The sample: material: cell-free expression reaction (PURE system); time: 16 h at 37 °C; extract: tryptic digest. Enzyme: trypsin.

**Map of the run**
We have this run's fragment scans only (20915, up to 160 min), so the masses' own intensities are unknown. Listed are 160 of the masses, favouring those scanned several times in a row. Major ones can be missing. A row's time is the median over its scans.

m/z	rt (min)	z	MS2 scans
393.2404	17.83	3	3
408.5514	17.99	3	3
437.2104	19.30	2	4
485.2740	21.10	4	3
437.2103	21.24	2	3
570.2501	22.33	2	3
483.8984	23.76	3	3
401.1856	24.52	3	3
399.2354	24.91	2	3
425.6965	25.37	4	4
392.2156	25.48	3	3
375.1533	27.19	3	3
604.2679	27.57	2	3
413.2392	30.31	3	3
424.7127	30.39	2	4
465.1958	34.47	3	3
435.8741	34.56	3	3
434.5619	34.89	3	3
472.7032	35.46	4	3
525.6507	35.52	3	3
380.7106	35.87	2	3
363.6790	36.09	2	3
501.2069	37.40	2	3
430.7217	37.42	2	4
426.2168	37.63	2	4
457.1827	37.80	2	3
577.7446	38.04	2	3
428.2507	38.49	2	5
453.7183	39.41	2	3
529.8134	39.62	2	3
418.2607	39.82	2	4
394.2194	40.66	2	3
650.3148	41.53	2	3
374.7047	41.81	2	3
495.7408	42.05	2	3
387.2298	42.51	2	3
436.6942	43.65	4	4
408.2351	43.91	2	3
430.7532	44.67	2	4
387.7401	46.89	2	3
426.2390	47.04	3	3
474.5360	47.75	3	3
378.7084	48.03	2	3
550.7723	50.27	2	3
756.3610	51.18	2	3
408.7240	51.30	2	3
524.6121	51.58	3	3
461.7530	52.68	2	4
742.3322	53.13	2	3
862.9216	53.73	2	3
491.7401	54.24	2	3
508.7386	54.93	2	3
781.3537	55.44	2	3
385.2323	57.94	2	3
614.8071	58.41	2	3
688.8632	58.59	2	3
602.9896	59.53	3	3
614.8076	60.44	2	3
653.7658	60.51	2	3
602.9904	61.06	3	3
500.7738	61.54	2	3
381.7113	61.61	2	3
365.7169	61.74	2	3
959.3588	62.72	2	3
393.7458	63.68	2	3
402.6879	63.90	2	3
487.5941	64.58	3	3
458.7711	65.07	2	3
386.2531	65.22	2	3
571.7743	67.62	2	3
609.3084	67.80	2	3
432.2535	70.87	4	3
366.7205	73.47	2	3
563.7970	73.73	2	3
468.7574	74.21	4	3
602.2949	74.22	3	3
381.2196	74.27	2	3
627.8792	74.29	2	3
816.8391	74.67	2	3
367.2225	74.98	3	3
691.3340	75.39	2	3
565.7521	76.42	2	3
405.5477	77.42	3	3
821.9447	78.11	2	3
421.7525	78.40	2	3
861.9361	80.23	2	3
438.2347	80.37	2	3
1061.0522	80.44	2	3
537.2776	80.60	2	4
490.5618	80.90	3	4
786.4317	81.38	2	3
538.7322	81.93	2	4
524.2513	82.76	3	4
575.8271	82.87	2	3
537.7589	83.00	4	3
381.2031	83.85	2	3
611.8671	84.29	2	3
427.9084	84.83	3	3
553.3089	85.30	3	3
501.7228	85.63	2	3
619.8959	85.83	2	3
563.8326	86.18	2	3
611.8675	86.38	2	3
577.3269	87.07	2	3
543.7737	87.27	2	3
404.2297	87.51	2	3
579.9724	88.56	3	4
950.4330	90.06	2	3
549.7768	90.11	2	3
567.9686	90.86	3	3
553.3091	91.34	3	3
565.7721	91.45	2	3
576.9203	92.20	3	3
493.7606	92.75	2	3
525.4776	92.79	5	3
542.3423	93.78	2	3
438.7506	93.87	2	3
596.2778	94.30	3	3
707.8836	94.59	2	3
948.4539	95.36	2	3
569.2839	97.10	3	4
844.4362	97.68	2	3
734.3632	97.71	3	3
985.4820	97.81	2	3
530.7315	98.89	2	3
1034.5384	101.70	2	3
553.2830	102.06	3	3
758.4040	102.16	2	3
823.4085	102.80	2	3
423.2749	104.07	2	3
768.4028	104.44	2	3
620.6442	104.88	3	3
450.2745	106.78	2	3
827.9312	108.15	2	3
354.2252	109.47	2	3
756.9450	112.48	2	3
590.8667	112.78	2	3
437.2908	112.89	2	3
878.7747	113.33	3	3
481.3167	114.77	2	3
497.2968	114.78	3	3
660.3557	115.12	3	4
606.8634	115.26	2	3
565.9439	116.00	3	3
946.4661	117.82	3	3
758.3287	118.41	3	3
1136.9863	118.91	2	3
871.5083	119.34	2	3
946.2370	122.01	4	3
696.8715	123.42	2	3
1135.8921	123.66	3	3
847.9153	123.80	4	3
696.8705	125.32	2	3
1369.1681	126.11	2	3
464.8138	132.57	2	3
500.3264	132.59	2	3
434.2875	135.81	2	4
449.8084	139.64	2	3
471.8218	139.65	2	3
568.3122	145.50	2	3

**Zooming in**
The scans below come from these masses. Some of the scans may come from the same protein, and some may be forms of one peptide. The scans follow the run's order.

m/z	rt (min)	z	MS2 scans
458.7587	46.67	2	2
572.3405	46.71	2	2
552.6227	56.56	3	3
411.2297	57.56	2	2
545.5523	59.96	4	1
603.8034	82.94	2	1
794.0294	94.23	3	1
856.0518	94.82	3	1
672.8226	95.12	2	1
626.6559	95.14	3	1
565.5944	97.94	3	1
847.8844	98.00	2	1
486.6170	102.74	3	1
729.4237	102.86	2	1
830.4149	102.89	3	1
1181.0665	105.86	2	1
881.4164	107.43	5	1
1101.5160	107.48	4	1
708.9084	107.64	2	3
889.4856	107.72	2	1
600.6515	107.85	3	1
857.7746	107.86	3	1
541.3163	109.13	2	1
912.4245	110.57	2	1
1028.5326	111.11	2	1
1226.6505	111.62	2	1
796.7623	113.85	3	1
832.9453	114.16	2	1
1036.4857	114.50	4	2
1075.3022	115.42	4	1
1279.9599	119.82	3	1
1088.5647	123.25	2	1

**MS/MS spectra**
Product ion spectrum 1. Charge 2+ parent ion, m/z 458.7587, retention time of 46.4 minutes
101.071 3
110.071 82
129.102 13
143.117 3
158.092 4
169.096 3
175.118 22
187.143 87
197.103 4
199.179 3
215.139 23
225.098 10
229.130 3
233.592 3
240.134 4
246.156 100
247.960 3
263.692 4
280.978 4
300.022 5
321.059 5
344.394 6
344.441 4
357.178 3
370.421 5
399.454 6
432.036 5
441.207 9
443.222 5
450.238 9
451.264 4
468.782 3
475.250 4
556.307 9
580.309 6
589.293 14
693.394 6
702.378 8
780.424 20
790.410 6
Peptide matches:
1) TLLNEKAGA	fairly confident, 90%
Peak assignments:
187.14: a2
215.14: b2
589.29: y6
450.24: p-NH3^2+
702.38: y7
443.22: NEKA internal
475.25: y5
357.18: LNE internal
Likely also present: HSIEYLR (2+, m/z 459.25): y1 175.12, b2 225.10, y3 451.26, y4 580.31, y5 693.39, y6 780.42

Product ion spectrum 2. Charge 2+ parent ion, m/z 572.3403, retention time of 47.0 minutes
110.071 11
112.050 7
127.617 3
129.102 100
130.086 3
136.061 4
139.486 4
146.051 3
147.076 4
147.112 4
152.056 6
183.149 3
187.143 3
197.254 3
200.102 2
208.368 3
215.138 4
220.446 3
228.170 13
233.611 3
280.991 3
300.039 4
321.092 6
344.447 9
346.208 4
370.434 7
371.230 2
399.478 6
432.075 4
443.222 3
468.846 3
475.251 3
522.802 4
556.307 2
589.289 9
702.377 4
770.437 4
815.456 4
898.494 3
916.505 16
Compared with scan 1, this peptide measures about 227.16 Da heavier. Recurring here: scan 1's y5, y6 and y7.
Peptide matches:
1) VKTLLNEKAGA	confident, 99%
Peak assignments:
916.51: y9
228.17: b2
589.29: y6
702.38: y7
346.21: y4
522.80: y10^2+
815.46: y8
147.08: y2
475.25: y5
898.49: y9-H2O
443.22: NEKA internal
200.10: y3-H2O

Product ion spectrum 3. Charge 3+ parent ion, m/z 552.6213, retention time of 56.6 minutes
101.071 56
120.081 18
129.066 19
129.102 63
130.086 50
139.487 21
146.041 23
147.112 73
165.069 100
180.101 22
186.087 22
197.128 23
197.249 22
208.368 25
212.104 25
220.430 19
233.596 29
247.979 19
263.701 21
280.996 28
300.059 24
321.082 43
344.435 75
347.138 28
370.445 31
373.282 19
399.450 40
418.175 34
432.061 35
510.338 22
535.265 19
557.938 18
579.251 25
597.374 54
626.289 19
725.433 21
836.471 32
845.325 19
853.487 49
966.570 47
Peptide matches:
1) M[+15.9949]QAASGQLQQSHLLK	confident, 99%
Peak assignments:
147.11: y1
129.10: y1-H2O
101.07: Q immonium
597.37: y5
130.09: y1-NH3
853.49: y7
966.57: y8
418.18: b4
836.47: y7-NH3
347.14: b3
212.10: b2-CH4SO
510.34: y4
725.43: y6
373.28: y3
626.29: b7-CH4SO

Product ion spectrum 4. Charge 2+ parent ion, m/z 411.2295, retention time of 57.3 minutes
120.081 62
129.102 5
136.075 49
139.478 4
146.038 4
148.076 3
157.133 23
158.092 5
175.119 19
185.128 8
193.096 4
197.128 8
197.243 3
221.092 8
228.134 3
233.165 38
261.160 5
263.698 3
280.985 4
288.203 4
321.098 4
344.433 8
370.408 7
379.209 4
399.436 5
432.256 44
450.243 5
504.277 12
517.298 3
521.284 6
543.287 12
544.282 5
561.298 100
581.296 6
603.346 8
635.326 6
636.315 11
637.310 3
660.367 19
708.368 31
Peptide matches:
1) IFESGLR	confident, 99%
Peak assignments:
561.30: y5
120.08: F immonium
432.26: y4
233.17: a2
708.37: y6
175.12: y1
543.29: y5-H2O
158.09: y1-NH3
261.16: b2
288.20: y2
Likely also present: ALNAAGFR (2+, m/z 410.23): b2 185.13, y3 379.21, y4 450.24, y5 521.28, y6 635.33

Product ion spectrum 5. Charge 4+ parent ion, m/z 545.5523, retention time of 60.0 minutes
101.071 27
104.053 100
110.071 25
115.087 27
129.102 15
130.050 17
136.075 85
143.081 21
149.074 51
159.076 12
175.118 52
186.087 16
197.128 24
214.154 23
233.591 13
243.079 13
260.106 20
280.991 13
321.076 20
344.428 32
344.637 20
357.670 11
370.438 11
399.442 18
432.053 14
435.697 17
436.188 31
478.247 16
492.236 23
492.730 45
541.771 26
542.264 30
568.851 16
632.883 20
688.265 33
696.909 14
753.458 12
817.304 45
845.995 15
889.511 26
Peptide matches:
1) MQAASGQLQQSHLLKQVRR	fairly confident, 90%
Peak assignments:
104.05: M immonium
175.12: y1
101.07: Q immonium
889.51: y15^2+
110.07: H immonium
260.11: b2
632.88: y10^2+
568.85: y9^2+
846.00: y14^2+
696.91: y11^2+
243.08: b2-NH3
753.46: y12^2+

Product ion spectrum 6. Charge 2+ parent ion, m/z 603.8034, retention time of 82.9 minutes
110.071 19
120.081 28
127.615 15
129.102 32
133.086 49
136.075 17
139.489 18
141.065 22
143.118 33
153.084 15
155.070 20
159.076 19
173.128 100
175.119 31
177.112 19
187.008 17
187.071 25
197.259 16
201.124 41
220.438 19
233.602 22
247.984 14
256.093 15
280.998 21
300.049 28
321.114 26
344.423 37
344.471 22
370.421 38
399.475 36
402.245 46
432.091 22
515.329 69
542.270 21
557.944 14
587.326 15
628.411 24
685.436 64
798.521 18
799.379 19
Peptide matches:
1) ADC[+119.0041]LGIIGVAR	fairly confident, 90%
Peak assignments:
515.33: y5
685.44: y7
402.25: y4
175.12: y1
187.07: b2
628.41: y6
159.08: a2
798.52: y8

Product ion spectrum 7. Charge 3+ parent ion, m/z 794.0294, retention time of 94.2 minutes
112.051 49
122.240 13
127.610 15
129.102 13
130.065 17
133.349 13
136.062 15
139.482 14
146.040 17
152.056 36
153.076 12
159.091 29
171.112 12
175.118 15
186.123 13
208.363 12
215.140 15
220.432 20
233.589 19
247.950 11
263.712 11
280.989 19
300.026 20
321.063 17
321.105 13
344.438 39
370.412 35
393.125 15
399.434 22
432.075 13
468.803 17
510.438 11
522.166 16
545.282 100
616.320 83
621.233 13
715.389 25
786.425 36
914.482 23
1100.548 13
Peptide matches:
1) LGC[+119.0041]EVTEGKDEWQAVAPSWR	fairly confident, 90%
Peak assignments:
545.28: y4
616.32: y5
786.43: y7
159.09: W immonium
715.39: y6
914.48: y8
522.17: b4
175.12: y1
393.13: b3
186.12: GK internal
621.23: b5
1100.55: y9
171.11: b2

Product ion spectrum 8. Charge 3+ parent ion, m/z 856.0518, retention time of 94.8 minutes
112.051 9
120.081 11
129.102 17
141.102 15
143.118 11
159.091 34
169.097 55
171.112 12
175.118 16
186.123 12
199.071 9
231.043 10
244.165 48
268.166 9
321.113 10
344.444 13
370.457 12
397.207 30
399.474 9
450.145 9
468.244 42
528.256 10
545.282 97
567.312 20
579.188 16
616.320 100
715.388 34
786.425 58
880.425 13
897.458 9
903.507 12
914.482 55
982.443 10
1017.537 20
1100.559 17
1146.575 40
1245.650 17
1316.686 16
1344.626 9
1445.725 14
Relative to scan 7, the neutral mass is about 186.07 Da heavier. Shared peaks include scan 7's b2, y1, y4, y5, y6, y7, y8 and y9. Moved by the same mass: scan 7's b3 to 579.19.
Peptide matches:
1) LGC[+305.0682]EVTEGKDEWQAVAPSWR	fairly confident, 90%
Peak assignments:
616.32: y5
545.28: y4
786.43: y7
169.10: AP internal
914.48: y8
159.09: W immonium
715.39: y6
1100.56: y9
175.12: y1
579.19: b3
141.10: AP-CO internal
880.43: y15^2+
171.11: b2
186.12: GK internal
143.12: a2
528.26: y4-NH3
897.46: y8-NH3
1344.63: y11
268.17: VAP internal

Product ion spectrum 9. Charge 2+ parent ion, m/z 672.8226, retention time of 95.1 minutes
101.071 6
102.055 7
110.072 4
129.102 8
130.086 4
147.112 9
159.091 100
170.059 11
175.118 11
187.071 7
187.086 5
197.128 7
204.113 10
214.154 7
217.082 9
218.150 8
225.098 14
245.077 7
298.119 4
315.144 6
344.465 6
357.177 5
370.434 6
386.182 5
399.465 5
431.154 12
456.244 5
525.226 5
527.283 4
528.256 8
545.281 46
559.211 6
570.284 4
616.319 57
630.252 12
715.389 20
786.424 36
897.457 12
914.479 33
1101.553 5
Against scan 7, the neutral mass is about 1035.44 Da lighter. Shared peaks include that scan's y1, y4, y5, y6, y7 and y8.
Peptide matches:
1) DEWQAVAPSWR	confident, 99%
Peak assignments:
159.09: W immonium
616.32: y5
545.28: y4
786.42: y7
914.48: y8
715.39: y6
630.25: b5
431.15: b3
897.46: y8-NH3
175.12: y1
217.08: a2
528.26: y4-NH3
245.08: b2
102.06: E immonium
559.21: b4
315.14: WQ internal
101.07: Q immonium
386.18: WQA internal

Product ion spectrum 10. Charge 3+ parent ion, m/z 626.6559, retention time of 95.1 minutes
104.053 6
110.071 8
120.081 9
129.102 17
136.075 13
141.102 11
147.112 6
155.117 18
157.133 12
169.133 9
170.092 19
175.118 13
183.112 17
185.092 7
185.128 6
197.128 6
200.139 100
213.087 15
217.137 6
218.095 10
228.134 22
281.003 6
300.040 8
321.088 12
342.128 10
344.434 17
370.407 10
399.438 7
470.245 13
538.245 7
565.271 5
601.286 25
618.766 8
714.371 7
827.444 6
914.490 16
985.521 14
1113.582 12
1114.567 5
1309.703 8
Peptide matches:
1) NIPDEPVQASLIMGTHR	confident, 99%
Peak assignments:
200.14: a2
601.29: y5
228.13: b2
914.49: y8
213.09: PD internal
985.52: y9
175.12: y1
470.25: y4
1113.58: y10
342.13: PDE internal
169.13: PV-CO internal
110.07: H immonium
1309.70: y12
185.09: PD-CO internal
714.37: y6
104.05: M immonium
197.13: PV internal

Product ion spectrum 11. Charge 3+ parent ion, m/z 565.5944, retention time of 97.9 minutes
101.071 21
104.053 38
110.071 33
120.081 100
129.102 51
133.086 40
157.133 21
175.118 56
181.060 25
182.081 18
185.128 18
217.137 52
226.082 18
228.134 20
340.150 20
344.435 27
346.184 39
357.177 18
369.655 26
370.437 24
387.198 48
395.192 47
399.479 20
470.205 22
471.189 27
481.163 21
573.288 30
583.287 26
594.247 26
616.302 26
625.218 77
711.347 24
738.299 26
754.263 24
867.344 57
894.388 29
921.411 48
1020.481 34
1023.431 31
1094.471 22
Peptide matches:
1) QDLMLAGVIC[+305.0682]GNR	fairly confident, 90%
Peak assignments:
867.34: y5
175.12: y1
346.18: y3
104.05: M immonium
1023.43: y7
471.19: b4-NH3
583.29: b5-H2O
754.26: y4
711.35: b7-H2O
470.21: b4-H2O
1094.47: y8
101.07: a1
228.13: AGV internal
340.15: b3-NH3
357.18: b3
226.08: b2-H2O

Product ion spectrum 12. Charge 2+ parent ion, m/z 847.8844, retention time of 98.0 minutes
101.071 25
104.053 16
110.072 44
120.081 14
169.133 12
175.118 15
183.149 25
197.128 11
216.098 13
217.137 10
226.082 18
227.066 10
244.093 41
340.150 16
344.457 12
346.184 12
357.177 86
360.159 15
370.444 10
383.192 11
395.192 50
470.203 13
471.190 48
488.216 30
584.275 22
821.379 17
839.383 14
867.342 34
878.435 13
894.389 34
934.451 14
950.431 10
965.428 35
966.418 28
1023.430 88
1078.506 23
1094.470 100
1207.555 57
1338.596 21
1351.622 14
Same neutral mass as scan 11, in a different charge state and at about the same time. Recurring here: scan 11's b3, y1, y3, y5, y7 and y8.
Peptide matches:
1) QDLMLAGVIC[+305.0682]GNR	fairly confident, 85%
Peak assignments:
1094.47: y8
1023.43: y7
357.18: b3
1207.56: y9
471.19: b4-NH3
244.09: b2
867.34: y5
488.22: b4
966.42: y6
101.07: a1
584.28: b5-NH3
1338.60: y10
226.08: b2-H2O
340.15: b3-NH3
104.05: M immonium
175.12: y1
360.16: DLM internal
839.38: p-NH3^2+
470.20: b4-H2O
216.10: a2
346.18: y3
227.07: b2-NH3

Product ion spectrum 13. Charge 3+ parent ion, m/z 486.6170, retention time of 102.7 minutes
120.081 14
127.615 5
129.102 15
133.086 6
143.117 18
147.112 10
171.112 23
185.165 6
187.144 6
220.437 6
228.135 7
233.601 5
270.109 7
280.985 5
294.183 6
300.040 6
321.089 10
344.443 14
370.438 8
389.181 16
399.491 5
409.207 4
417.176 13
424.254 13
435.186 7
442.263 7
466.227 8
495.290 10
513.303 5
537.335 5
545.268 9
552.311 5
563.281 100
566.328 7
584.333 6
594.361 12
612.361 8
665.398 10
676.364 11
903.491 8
Peptide matches:
1) VAVATIGAVLPGDFK	confident, 99%
Peak assignments:
563.28: y5
171.11: b2
143.12: a2
129.10: y1-H2O
120.08: F immonium
417.18: PGDF internal
424.25: b5-H2O
594.36: b7-H2O
676.36: y6
147.11: y1
665.40: b8-H2O
545.27: y5-H2O
903.49: y9
466.23: y4
270.11: PGD internal
228.14: GAV internal
442.26: b5
294.18: y2
537.34: b6-H2O
409.21: y3

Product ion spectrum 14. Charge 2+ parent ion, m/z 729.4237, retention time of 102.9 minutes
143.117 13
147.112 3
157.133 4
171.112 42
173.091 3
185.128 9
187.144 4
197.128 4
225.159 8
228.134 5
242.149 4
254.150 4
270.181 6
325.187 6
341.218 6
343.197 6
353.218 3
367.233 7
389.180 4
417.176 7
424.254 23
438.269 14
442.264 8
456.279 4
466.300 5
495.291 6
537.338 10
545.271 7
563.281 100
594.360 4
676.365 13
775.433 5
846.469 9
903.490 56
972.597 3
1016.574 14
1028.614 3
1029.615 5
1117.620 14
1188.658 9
Same neutral mass as scan 13, in a different charge state and at about the same time. Shared peaks include scan 13's b2, b5, y1, y5, y6 and y9.
Peptide matches:
1) VAVATIGAVLPGDFK	confident, 99%
Peak assignments:
563.28: y5
903.49: y9
171.11: b2
424.25: b5-H2O
1016.57: y10
1117.62: y11
676.37: y6
143.12: a2
537.34: b6-H2O
1188.66: y12
846.47: y8
442.26: b5
367.23: VLPG internal
545.27: y5-H2O
417.18: PGDF internal
341.22: b4
270.18: b3
343.20: AVAT internal
228.13: GAV internal
775.43: y7
594.36: b7-H2O
242.15: AVA internal
147.11: y1
173.09: AT internal

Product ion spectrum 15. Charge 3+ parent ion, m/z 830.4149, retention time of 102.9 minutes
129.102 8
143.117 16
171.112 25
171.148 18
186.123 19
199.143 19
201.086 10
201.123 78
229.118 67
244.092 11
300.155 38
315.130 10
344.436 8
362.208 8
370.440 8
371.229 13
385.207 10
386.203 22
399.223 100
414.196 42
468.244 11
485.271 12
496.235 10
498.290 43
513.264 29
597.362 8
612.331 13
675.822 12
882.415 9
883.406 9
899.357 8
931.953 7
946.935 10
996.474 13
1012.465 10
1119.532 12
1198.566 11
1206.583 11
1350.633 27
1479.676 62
Peptide matches:
1) DIAVVVAENVPAADILSEC[+305.0682]KK	tentative, 40%
Peak assignments:
399.22: b4
201.12: a2
229.12: b2
1479.68: y11
498.29: b5
414.20: VAEN internal
300.16: b3
171.11: AV internal
199.14: VV internal
171.15: VV-CO internal
143.12: AV-CO internal
996.47: y16^2+
371.23: a4
244.09: EN internal
468.24: PAADI internal
946.94: y15^2+
201.09: AE internal
315.13: AEN internal
899.36: y5
597.36: b6
129.10: y1-H2O

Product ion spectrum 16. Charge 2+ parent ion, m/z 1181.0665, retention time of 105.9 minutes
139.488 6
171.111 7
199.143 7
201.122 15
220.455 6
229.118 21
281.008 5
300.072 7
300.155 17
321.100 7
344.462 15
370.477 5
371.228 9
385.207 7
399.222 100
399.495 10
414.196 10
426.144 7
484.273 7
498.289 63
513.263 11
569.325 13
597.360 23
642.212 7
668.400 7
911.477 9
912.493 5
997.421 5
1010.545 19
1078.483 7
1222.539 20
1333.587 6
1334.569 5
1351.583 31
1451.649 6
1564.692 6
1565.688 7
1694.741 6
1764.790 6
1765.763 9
Peptide matches:
1) DIAVVVAENVPAADILSEC[+305.0682]K	fairly confident, 85%
Peak assignments:
399.22: b4
498.29: b5
1351.58: y10
597.36: b6
229.12: b2
1010.55: b10
300.16: b3
201.12: a2
414.20: VAEN internal
371.23: a4
911.48: b9
199.14: VV internal
668.40: b7
171.11: AV internal
1565.69: y12 13C
1564.69: y12
1764.79: y14
1333.59: y10-H2O
997.42: y6
1334.57: y10-NH3

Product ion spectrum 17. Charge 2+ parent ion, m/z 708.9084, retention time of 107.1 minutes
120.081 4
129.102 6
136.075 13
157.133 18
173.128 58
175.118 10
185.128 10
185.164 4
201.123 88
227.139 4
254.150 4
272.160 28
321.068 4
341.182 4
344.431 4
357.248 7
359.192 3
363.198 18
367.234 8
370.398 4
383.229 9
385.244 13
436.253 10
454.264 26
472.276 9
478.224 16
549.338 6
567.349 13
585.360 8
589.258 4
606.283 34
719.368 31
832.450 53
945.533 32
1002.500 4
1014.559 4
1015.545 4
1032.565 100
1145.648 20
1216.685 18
Peptide matches:
1) SLAISLILQDTSR	confident, 99%
Peak assignments:
1032.57: y9
201.12: b2
173.13: a2
832.45: y7
606.28: y5
945.53: y8
719.37: y6
272.16: b3
454.26: b5-H2O
1145.65: y10
1216.69: y11
157.13: LA-CO internal
363.20: y3
478.22: y4
567.35: b6-H2O
385.24: b4
175.12: y1
185.13: LA internal
472.28: b5
585.36: b6
367.23: b4-H2O
357.25: a4
1014.56: y9-H2O
589.26: y5-NH3
1015.55: y9-NH3
254.15: b3-H2O

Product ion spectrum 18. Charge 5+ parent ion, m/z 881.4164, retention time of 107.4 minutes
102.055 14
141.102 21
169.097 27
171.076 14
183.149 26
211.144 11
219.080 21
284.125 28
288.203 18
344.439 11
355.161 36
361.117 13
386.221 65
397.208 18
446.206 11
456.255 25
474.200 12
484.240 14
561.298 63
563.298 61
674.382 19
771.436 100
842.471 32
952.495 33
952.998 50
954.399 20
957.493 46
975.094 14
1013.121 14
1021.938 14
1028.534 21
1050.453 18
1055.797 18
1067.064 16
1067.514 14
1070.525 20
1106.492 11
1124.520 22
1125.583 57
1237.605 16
Peptide matches:
1) LRGEPSEGMLC[+305.0682]SFSELGISDDHSGIIELPADAPIGTDIR	doubtful, 35%
Peak assignments:
771.44: y7
386.22: y7^2+
561.30: y5
563.30: y11^2+
1125.58: y11
957.49: y9
355.16: PADA internal
842.47: y8
284.13: GEP internal
169.10: PA internal
183.15: LP-CO internal
456.26: b4
141.10: PA-CO internal
1028.53: y10
1070.53: b10
674.38: y6
1055.80: b27^3+
288.20: y2
397.21: LPAD internal
484.24: PIGTD internal
975.09: b25^3+
102.06: E immonium
1106.49: b18^2+
211.14: LP internal

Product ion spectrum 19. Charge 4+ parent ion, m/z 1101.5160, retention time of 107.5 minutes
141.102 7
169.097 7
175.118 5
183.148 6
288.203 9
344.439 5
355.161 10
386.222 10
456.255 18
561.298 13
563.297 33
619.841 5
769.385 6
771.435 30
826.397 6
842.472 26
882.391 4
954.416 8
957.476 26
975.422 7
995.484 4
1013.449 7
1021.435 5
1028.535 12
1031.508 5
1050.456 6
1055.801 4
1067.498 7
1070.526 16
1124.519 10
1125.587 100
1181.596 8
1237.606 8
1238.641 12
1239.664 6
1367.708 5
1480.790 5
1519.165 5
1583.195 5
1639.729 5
Peptide matches:
1) LRGEPSEGMLC[+305.0682]SFSELGISDDHSGIIELPADAPIGTDIR	doubtful, 35%
Peak assignments:
1125.59: y11
563.30: y11^2+
771.44: y7
842.47: y8
456.26: b4
1070.53: b10
561.30: y5
1028.54: y10
355.16: PADA internal
386.22: y7^2+
288.20: y2
1181.60: y23^2+
169.10: PA internal
141.10: PA-CO internal
826.40: b8
769.39: b7
1367.71: y13
175.12: y1
1021.44: b16^2+
1583.20: b27^2+
619.84: y12^2+
1639.73: b28^2+
1480.79: y14
1055.80: b27^3+

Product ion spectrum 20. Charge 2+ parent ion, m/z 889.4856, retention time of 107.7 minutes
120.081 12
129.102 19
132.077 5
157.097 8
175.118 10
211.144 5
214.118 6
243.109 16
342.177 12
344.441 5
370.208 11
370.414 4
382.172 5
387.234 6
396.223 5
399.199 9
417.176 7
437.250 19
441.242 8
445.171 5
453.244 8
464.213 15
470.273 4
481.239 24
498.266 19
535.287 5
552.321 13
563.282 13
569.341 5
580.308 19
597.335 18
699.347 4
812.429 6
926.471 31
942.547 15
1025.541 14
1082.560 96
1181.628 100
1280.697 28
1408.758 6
Peptide matches:
1) VGVNQVVGVNLFDVYR	confident, 99%
Peak assignments:
1181.63: y10
1082.56: y9
926.47: y7
1280.70: y11
481.24: b5-NH3
129.10: a2
437.25: y3
498.27: b5
580.31: b6-NH3
597.34: b6
243.11: NQ internal
1025.54: y8
120.08: F immonium
342.18: VNQ internal
370.21: b4
175.12: y1
399.20: GVNQ internal
157.10: b2
441.24: VNQV internal
1408.76: y12
214.12: VN internal
812.43: y6
569.34: a6
470.27: a5
699.35: y5

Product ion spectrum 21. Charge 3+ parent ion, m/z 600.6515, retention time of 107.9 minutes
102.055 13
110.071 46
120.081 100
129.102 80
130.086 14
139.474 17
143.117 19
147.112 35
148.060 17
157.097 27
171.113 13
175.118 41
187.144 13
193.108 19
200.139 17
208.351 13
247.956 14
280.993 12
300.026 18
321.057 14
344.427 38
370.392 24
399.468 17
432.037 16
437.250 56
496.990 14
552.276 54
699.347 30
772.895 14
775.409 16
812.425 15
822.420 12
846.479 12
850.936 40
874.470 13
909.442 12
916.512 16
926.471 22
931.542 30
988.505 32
Peptide matches: no reliable match

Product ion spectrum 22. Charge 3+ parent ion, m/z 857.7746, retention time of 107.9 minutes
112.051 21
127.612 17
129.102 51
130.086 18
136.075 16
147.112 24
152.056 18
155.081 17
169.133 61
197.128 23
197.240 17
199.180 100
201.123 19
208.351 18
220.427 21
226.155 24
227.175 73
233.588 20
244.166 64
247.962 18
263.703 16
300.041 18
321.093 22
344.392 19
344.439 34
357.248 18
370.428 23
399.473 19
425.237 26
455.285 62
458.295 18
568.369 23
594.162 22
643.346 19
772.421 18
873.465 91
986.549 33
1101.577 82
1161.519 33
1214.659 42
Peptide matches:
1) LLIDIC[+119.0041]GGEAGPVIDITNEATLPK	leaning, 80%
Peak assignments:
199.18: a2
873.47: y8
1101.58: y10
227.18: b2
244.17: y2
455.29: b4
169.13: PV-CO internal
129.10: y1-H2O
1214.66: y11
986.55: y9
1161.52: b11
425.24: PVID internal
147.11: y1
226.16: y2-H2O
197.13: PV internal
568.37: b5
130.09: y1-NH3
772.42: y7
357.25: y3
458.30: y4
155.08: GP internal

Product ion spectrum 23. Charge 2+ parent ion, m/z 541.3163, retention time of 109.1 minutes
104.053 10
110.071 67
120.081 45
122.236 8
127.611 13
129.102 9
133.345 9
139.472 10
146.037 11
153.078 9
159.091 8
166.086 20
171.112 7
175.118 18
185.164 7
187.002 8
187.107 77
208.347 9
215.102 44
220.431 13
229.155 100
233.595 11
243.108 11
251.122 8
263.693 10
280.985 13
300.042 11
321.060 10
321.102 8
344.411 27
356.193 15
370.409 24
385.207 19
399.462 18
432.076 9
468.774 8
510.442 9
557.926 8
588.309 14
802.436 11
Peptide matches:
1) DVAVLNQLPL	tentative, 45%
Peak assignments:
229.16: y2
187.11: a2
215.10: b2
385.21: b4
356.19: LNQ internal

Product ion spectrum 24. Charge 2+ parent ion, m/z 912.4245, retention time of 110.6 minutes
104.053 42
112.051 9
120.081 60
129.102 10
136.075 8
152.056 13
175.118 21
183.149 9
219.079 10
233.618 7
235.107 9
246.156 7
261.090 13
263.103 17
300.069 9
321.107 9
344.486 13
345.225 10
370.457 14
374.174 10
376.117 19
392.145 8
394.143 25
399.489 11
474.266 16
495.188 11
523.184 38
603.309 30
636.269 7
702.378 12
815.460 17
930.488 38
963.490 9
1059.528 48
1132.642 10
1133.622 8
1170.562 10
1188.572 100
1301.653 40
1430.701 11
Peptide matches:
1) FDMEIEEDLVEEVAR	confident, 99%
Peak assignments:
1188.57: y10
120.08: F immonium
1059.53: y9
104.05: M immonium
1301.65: y11
930.49: y8
523.18: b4
603.31: y5
394.14: b3
175.12: y1
376.12: DME internal
263.10: b2
815.46: y7
474.27: y4
261.09: ME internal
702.38: y6
495.19: a4
1430.70: y12
1170.56: y10-H2O
374.17: MEI internal
345.23: y3
235.11: a2
636.27: b5
246.16: y2

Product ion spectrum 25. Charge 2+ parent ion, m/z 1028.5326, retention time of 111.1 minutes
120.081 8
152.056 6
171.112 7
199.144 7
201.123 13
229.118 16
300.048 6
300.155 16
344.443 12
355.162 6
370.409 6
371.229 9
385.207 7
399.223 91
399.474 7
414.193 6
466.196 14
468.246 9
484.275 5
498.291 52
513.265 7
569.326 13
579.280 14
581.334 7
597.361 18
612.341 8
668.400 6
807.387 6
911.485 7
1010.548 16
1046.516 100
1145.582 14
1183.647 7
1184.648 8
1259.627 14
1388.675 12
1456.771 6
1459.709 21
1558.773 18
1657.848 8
Relative to scan 16, this peptide measures about 305.07 Da lighter. Shared peaks include scan 16's b2, b3, b4, b5, b6, b7, b9 and b10. Shifted by that mass: scan 16's y10 to 1046.52, y12 to 1259.63, y14 to 1459.71.
Peptide matches:
1) DIAVVVAENVPAADILSECK	confident, 99%
Peak assignments:
1046.52: y10
399.22: b4
498.29: b5
1459.71: y14
597.36: b6
1558.77: y15
229.12: b2
300.16: b3
1010.55: b10
466.20: y4
1259.63: y12
1145.58: y11
579.28: y5
201.12: a2
1388.68: y13
468.25: PAADI internal
371.23: a4
1657.85: y16
911.49: b9
199.14: VV internal
171.11: AV internal
668.40: b7
355.16: PAAD internal
807.39: y7

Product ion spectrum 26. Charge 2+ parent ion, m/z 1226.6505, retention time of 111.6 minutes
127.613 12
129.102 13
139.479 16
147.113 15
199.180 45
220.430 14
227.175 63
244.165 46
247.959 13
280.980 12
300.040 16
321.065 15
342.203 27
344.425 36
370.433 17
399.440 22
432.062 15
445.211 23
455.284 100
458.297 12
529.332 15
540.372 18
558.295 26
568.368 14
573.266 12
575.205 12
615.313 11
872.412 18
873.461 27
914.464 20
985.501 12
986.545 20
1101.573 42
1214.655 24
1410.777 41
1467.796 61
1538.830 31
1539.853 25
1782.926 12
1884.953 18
Peptide matches:
1) LLIDICGGEAGPVIDITNEATLPK	confident, 99%
Peak assignments:
455.28: b4
227.18: b2
1467.80: y14
244.17: y2
199.18: a2
1101.57: y10
1410.78: y13
1538.83: y15
342.20: LID internal
873.46: y8
1214.66: y11
445.21: IDIC internal
914.46: b9
986.55: y9
540.37: a5
1884.95: y19
529.33: y5
147.11: y1
568.37: b5
129.10: y1-H2O
985.50: b10
458.30: y4

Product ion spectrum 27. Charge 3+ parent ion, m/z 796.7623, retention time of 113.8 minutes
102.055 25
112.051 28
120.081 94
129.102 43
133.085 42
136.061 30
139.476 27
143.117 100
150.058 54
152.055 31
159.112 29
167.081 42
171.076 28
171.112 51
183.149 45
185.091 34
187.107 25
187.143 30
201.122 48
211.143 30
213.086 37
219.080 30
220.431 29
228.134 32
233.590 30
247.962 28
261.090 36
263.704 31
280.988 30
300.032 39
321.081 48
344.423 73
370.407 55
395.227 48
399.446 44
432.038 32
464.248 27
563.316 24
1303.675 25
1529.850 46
Peptide matches:
1) VQQMIHPGVEALLLPSPISVEM	tentative, 60%
Peak assignments:
150.06: y1
1529.85: b14
261.09: y2-H2O
228.13: b2
1303.68: b12
102.06: E immonium

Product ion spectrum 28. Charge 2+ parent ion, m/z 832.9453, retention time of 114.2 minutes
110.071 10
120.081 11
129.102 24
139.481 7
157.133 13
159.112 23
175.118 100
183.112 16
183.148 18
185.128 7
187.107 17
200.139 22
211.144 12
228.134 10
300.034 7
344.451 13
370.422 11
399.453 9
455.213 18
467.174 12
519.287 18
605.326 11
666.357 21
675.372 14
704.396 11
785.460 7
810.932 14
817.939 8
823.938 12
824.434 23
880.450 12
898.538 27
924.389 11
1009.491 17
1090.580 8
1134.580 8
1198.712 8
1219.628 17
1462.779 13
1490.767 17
Peptide matches:
1) SVEELNTELLNLLR with a sodium ion in place of a proton (+21.982 Da) (unlocalised)	doubtful, 30%
Peak assignments:
175.12: y1
824.43: p-NH3^2+
159.11: a2
1490.77: b13
187.11: b2
1462.78: a13
823.94: p-H2O^2+
467.17: b4
924.39: b8
1198.71: y10

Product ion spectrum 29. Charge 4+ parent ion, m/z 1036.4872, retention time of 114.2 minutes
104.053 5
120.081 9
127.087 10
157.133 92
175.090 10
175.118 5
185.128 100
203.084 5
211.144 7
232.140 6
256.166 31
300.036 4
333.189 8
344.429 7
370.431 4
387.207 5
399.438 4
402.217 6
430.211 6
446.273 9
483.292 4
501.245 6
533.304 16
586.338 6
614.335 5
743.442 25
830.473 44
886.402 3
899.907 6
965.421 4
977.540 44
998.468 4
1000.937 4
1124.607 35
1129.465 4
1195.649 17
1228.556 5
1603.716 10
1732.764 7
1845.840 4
Peptide matches:
1) ALAMGGIFGGEHSGVNDETQNVLLEC[+305.0682]AFFSPLSITGR	fairly confident, 90%
Peak assignments:
185.13: b2
157.13: a2
830.47: y8
977.54: y9
1124.61: y10
256.17: b3
743.44: y7
1195.65: y11
533.30: y5
1603.72: y12
175.09: AM-CO internal
120.08: F immonium
446.27: y4
333.19: y3
211.14: PL internal
1732.76: y13
501.25: b6
586.34: a7
232.14: y2
175.12: y1
203.08: AM internal
614.34: b7
104.05: M immonium
387.21: b4
1228.56: b13
1845.84: y14

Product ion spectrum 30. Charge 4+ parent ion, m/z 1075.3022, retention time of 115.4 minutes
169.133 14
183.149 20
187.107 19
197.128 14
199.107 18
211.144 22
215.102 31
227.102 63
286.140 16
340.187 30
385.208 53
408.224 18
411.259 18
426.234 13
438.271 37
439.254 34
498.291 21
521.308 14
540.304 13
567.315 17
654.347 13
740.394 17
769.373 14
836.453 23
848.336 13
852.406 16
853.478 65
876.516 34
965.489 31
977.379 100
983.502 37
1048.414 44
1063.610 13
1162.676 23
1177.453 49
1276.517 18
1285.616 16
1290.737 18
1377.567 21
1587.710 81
Peptide matches:
1) DVAVLNQLPLVQPEIVPVGATIDDTLPITVEAPEAC[+305.0682]PR	doubtful, 35%
Peak assignments:
977.38: y6
1587.71: y12
853.48: b8
227.10: PE internal
385.21: b4
1177.45: y8
1048.41: y7
438.27: PLVQ internal
439.25: PEIV internal
215.10: b2
340.19: PEI internal
1162.68: b11
836.45: b8-NH3
211.14: LP internal
498.29: b5
1377.57: y10
183.15: LP-CO internal
187.11: a2
199.11: PE-CO internal
1290.74: b12
1276.52: y9
411.26: PITV internal
740.39: b7
1285.62: y22^2+
286.14: b3
169.13: VP-CO internal
197.13: VP internal
426.23: PVGAT internal
540.30: PITVE internal
1063.61: b10

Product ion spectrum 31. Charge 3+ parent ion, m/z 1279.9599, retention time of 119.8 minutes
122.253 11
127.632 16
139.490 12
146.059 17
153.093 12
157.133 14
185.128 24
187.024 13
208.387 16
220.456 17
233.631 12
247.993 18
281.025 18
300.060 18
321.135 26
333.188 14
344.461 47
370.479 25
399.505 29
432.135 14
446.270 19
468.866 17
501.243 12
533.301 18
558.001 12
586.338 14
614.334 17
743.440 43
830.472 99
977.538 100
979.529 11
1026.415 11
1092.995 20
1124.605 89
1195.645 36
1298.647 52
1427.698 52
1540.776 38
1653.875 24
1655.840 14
Against scan 29, the neutral mass is about 305.06 Da lighter. Shared peaks include that scan's y3, y4, y5, y7, y8, y9, y10 and y11. Shifted by that mass: that scan's y12 to 1298.65, y13 to 1427.70, y14 to 1540.78.
Peptide matches:
1) ALAMGGIFGGEHSGVNDETQNVLLECAFFSPLSITGR	fairly confident, 90%
Peak assignments:
977.54: y9
830.47: y8
1124.61: y10
1427.70: y13
1298.65: y12
743.44: y7
1540.78: y14
1195.65: y11
185.13: b2
1653.88: y15
1093.00: b22^2+
446.27: y4
533.30: y5
614.33: b7
333.19: y3
586.34: a7
157.13: a2
501.24: b6

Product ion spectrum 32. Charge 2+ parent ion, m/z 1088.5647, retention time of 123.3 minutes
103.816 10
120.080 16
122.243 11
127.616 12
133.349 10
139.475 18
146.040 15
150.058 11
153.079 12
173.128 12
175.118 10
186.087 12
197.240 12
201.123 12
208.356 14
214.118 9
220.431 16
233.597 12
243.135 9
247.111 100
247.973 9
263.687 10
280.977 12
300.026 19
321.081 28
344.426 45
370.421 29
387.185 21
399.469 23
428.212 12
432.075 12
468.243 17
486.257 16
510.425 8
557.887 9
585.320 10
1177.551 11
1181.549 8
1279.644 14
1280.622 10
Peptide matches:
1) SIDAVVDVTNYVLLELGQPM	fairly confident, 90%
Peak assignments:
247.11: y2
387.19: b4
468.24: b5-H2O
486.26: b5
428.21: ELGQ internal
201.12: b2
173.13: a2
150.06: y1
1177.55: b11
585.32: b6

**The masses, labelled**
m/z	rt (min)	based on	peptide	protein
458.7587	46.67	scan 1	TLLNEKAGA	rpmC
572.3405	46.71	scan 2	VKTLLNEKAGA	rpmC
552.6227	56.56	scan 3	M[+15.9949]QAASGQLQQSHLLK	rpmC
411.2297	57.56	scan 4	IFESGLR	pheT
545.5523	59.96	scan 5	MQAASGQLQQSHLLKQVRR	rpmC
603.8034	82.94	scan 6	ADC[+119.0041]LGIIGVAR	pheT
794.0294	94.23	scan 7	LGC[+119.0041]EVTEGKDEWQAVAPSWR	pheT
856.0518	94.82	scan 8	LGC[+305.0682]EVTEGKDEWQAVAPSWR	pheT
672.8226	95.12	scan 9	DEWQAVAPSWR	pheT
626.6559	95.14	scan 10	NIPDEPVQASLIMGTHR	pheT
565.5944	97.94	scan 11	QDLMLAGVIC[+305.0682]GNR	pheT
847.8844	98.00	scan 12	QDLMLAGVIC[+305.0682]GNR	pheT
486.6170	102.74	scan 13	VAVATIGAVLPGDFK	pheT
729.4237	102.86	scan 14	VAVATIGAVLPGDFK	pheT
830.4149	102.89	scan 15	DIAVVVAENVPAADILSEC[+305.0682]KK (only a guess)	pheT, if the peptide is right
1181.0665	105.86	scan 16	DIAVVVAENVPAADILSEC[+305.0682]K	pheT
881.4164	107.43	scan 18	LRGEPSEGMLC[+305.0682]SFSELGISDDHSGIIELPADAPIGTDIR (only a guess)	pheT, if the peptide is right
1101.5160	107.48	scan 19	LRGEPSEGMLC[+305.0682]SFSELGISDDHSGIIELPADAPIGTDIR (only a guess)	pheT, if the peptide is right
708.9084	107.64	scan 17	SLAISLILQDTSR	pheT
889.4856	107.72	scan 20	VGVNQVVGVNLFDVYR	pheT
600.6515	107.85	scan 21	unassigned	-
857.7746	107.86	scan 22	LLIDIC[+119.0041]GGEAGPVIDITNEATLPK (uncertain)	pheT, if the peptide is right
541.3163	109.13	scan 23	DVAVLNQLPL (only a guess)	pheT, if the peptide is right
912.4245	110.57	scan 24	FDMEIEEDLVEEVAR	pheT
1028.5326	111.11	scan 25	DIAVVVAENVPAADILSECK	pheT
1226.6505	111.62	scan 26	LLIDICGGEAGPVIDITNEATLPK	pheT
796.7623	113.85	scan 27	VQQMIHPGVEALLLPSPISVEM (uncertain)	pheT, if the peptide is right
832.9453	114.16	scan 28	SVEELNTELLNLLR with a sodium ion in place of a proton (+21.982 Da); the site is not settled (only a guess)	rpmC, if the peptide is right
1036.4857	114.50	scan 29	ALAMGGIFGGEHSGVNDETQNVLLEC[+305.0682]AFFSPLSITGR	pheT
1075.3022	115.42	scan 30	DVAVLNQLPLVQPEIVPVGATIDDTLPITVEAPEAC[+305.0682]PR (only a guess)	pheT, if the peptide is right
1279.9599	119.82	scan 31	ALAMGGIFGGEHSGVNDETQNVLLECAFFSPLSITGR	pheT
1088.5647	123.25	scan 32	SIDAVVDVTNYVLLELGQPM	pheT

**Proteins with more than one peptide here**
- Scans 1, 2, 3 and 5: 4 peptides of Large ribosomal subunit protein uL29 (rpmC, P0A7M8, Escherichia coli). These scans cover residues 30-48 and 53-63 of its 63 residues. Scan 28 may belong here too.
- Scans 4, 6, 7, 8, 9, 10, 11, 12, 13, 14, 16, 17, 20, 24, 25, 26, 29, 31 and 32: 14 peptides of Phenylalanine--tRNA ligase beta subunit (pheT, P07395, Escherichia coli). These scans cover residues 90-104, 167-177, 245-264, 310-346, 379-402, 433-467, 473-489, 569-575, 588-600, 709-728, 730-745 and 755-767 of its 795 residues. Scans 15, 18, 19, 22, 23, 27 and 30 may belong here too.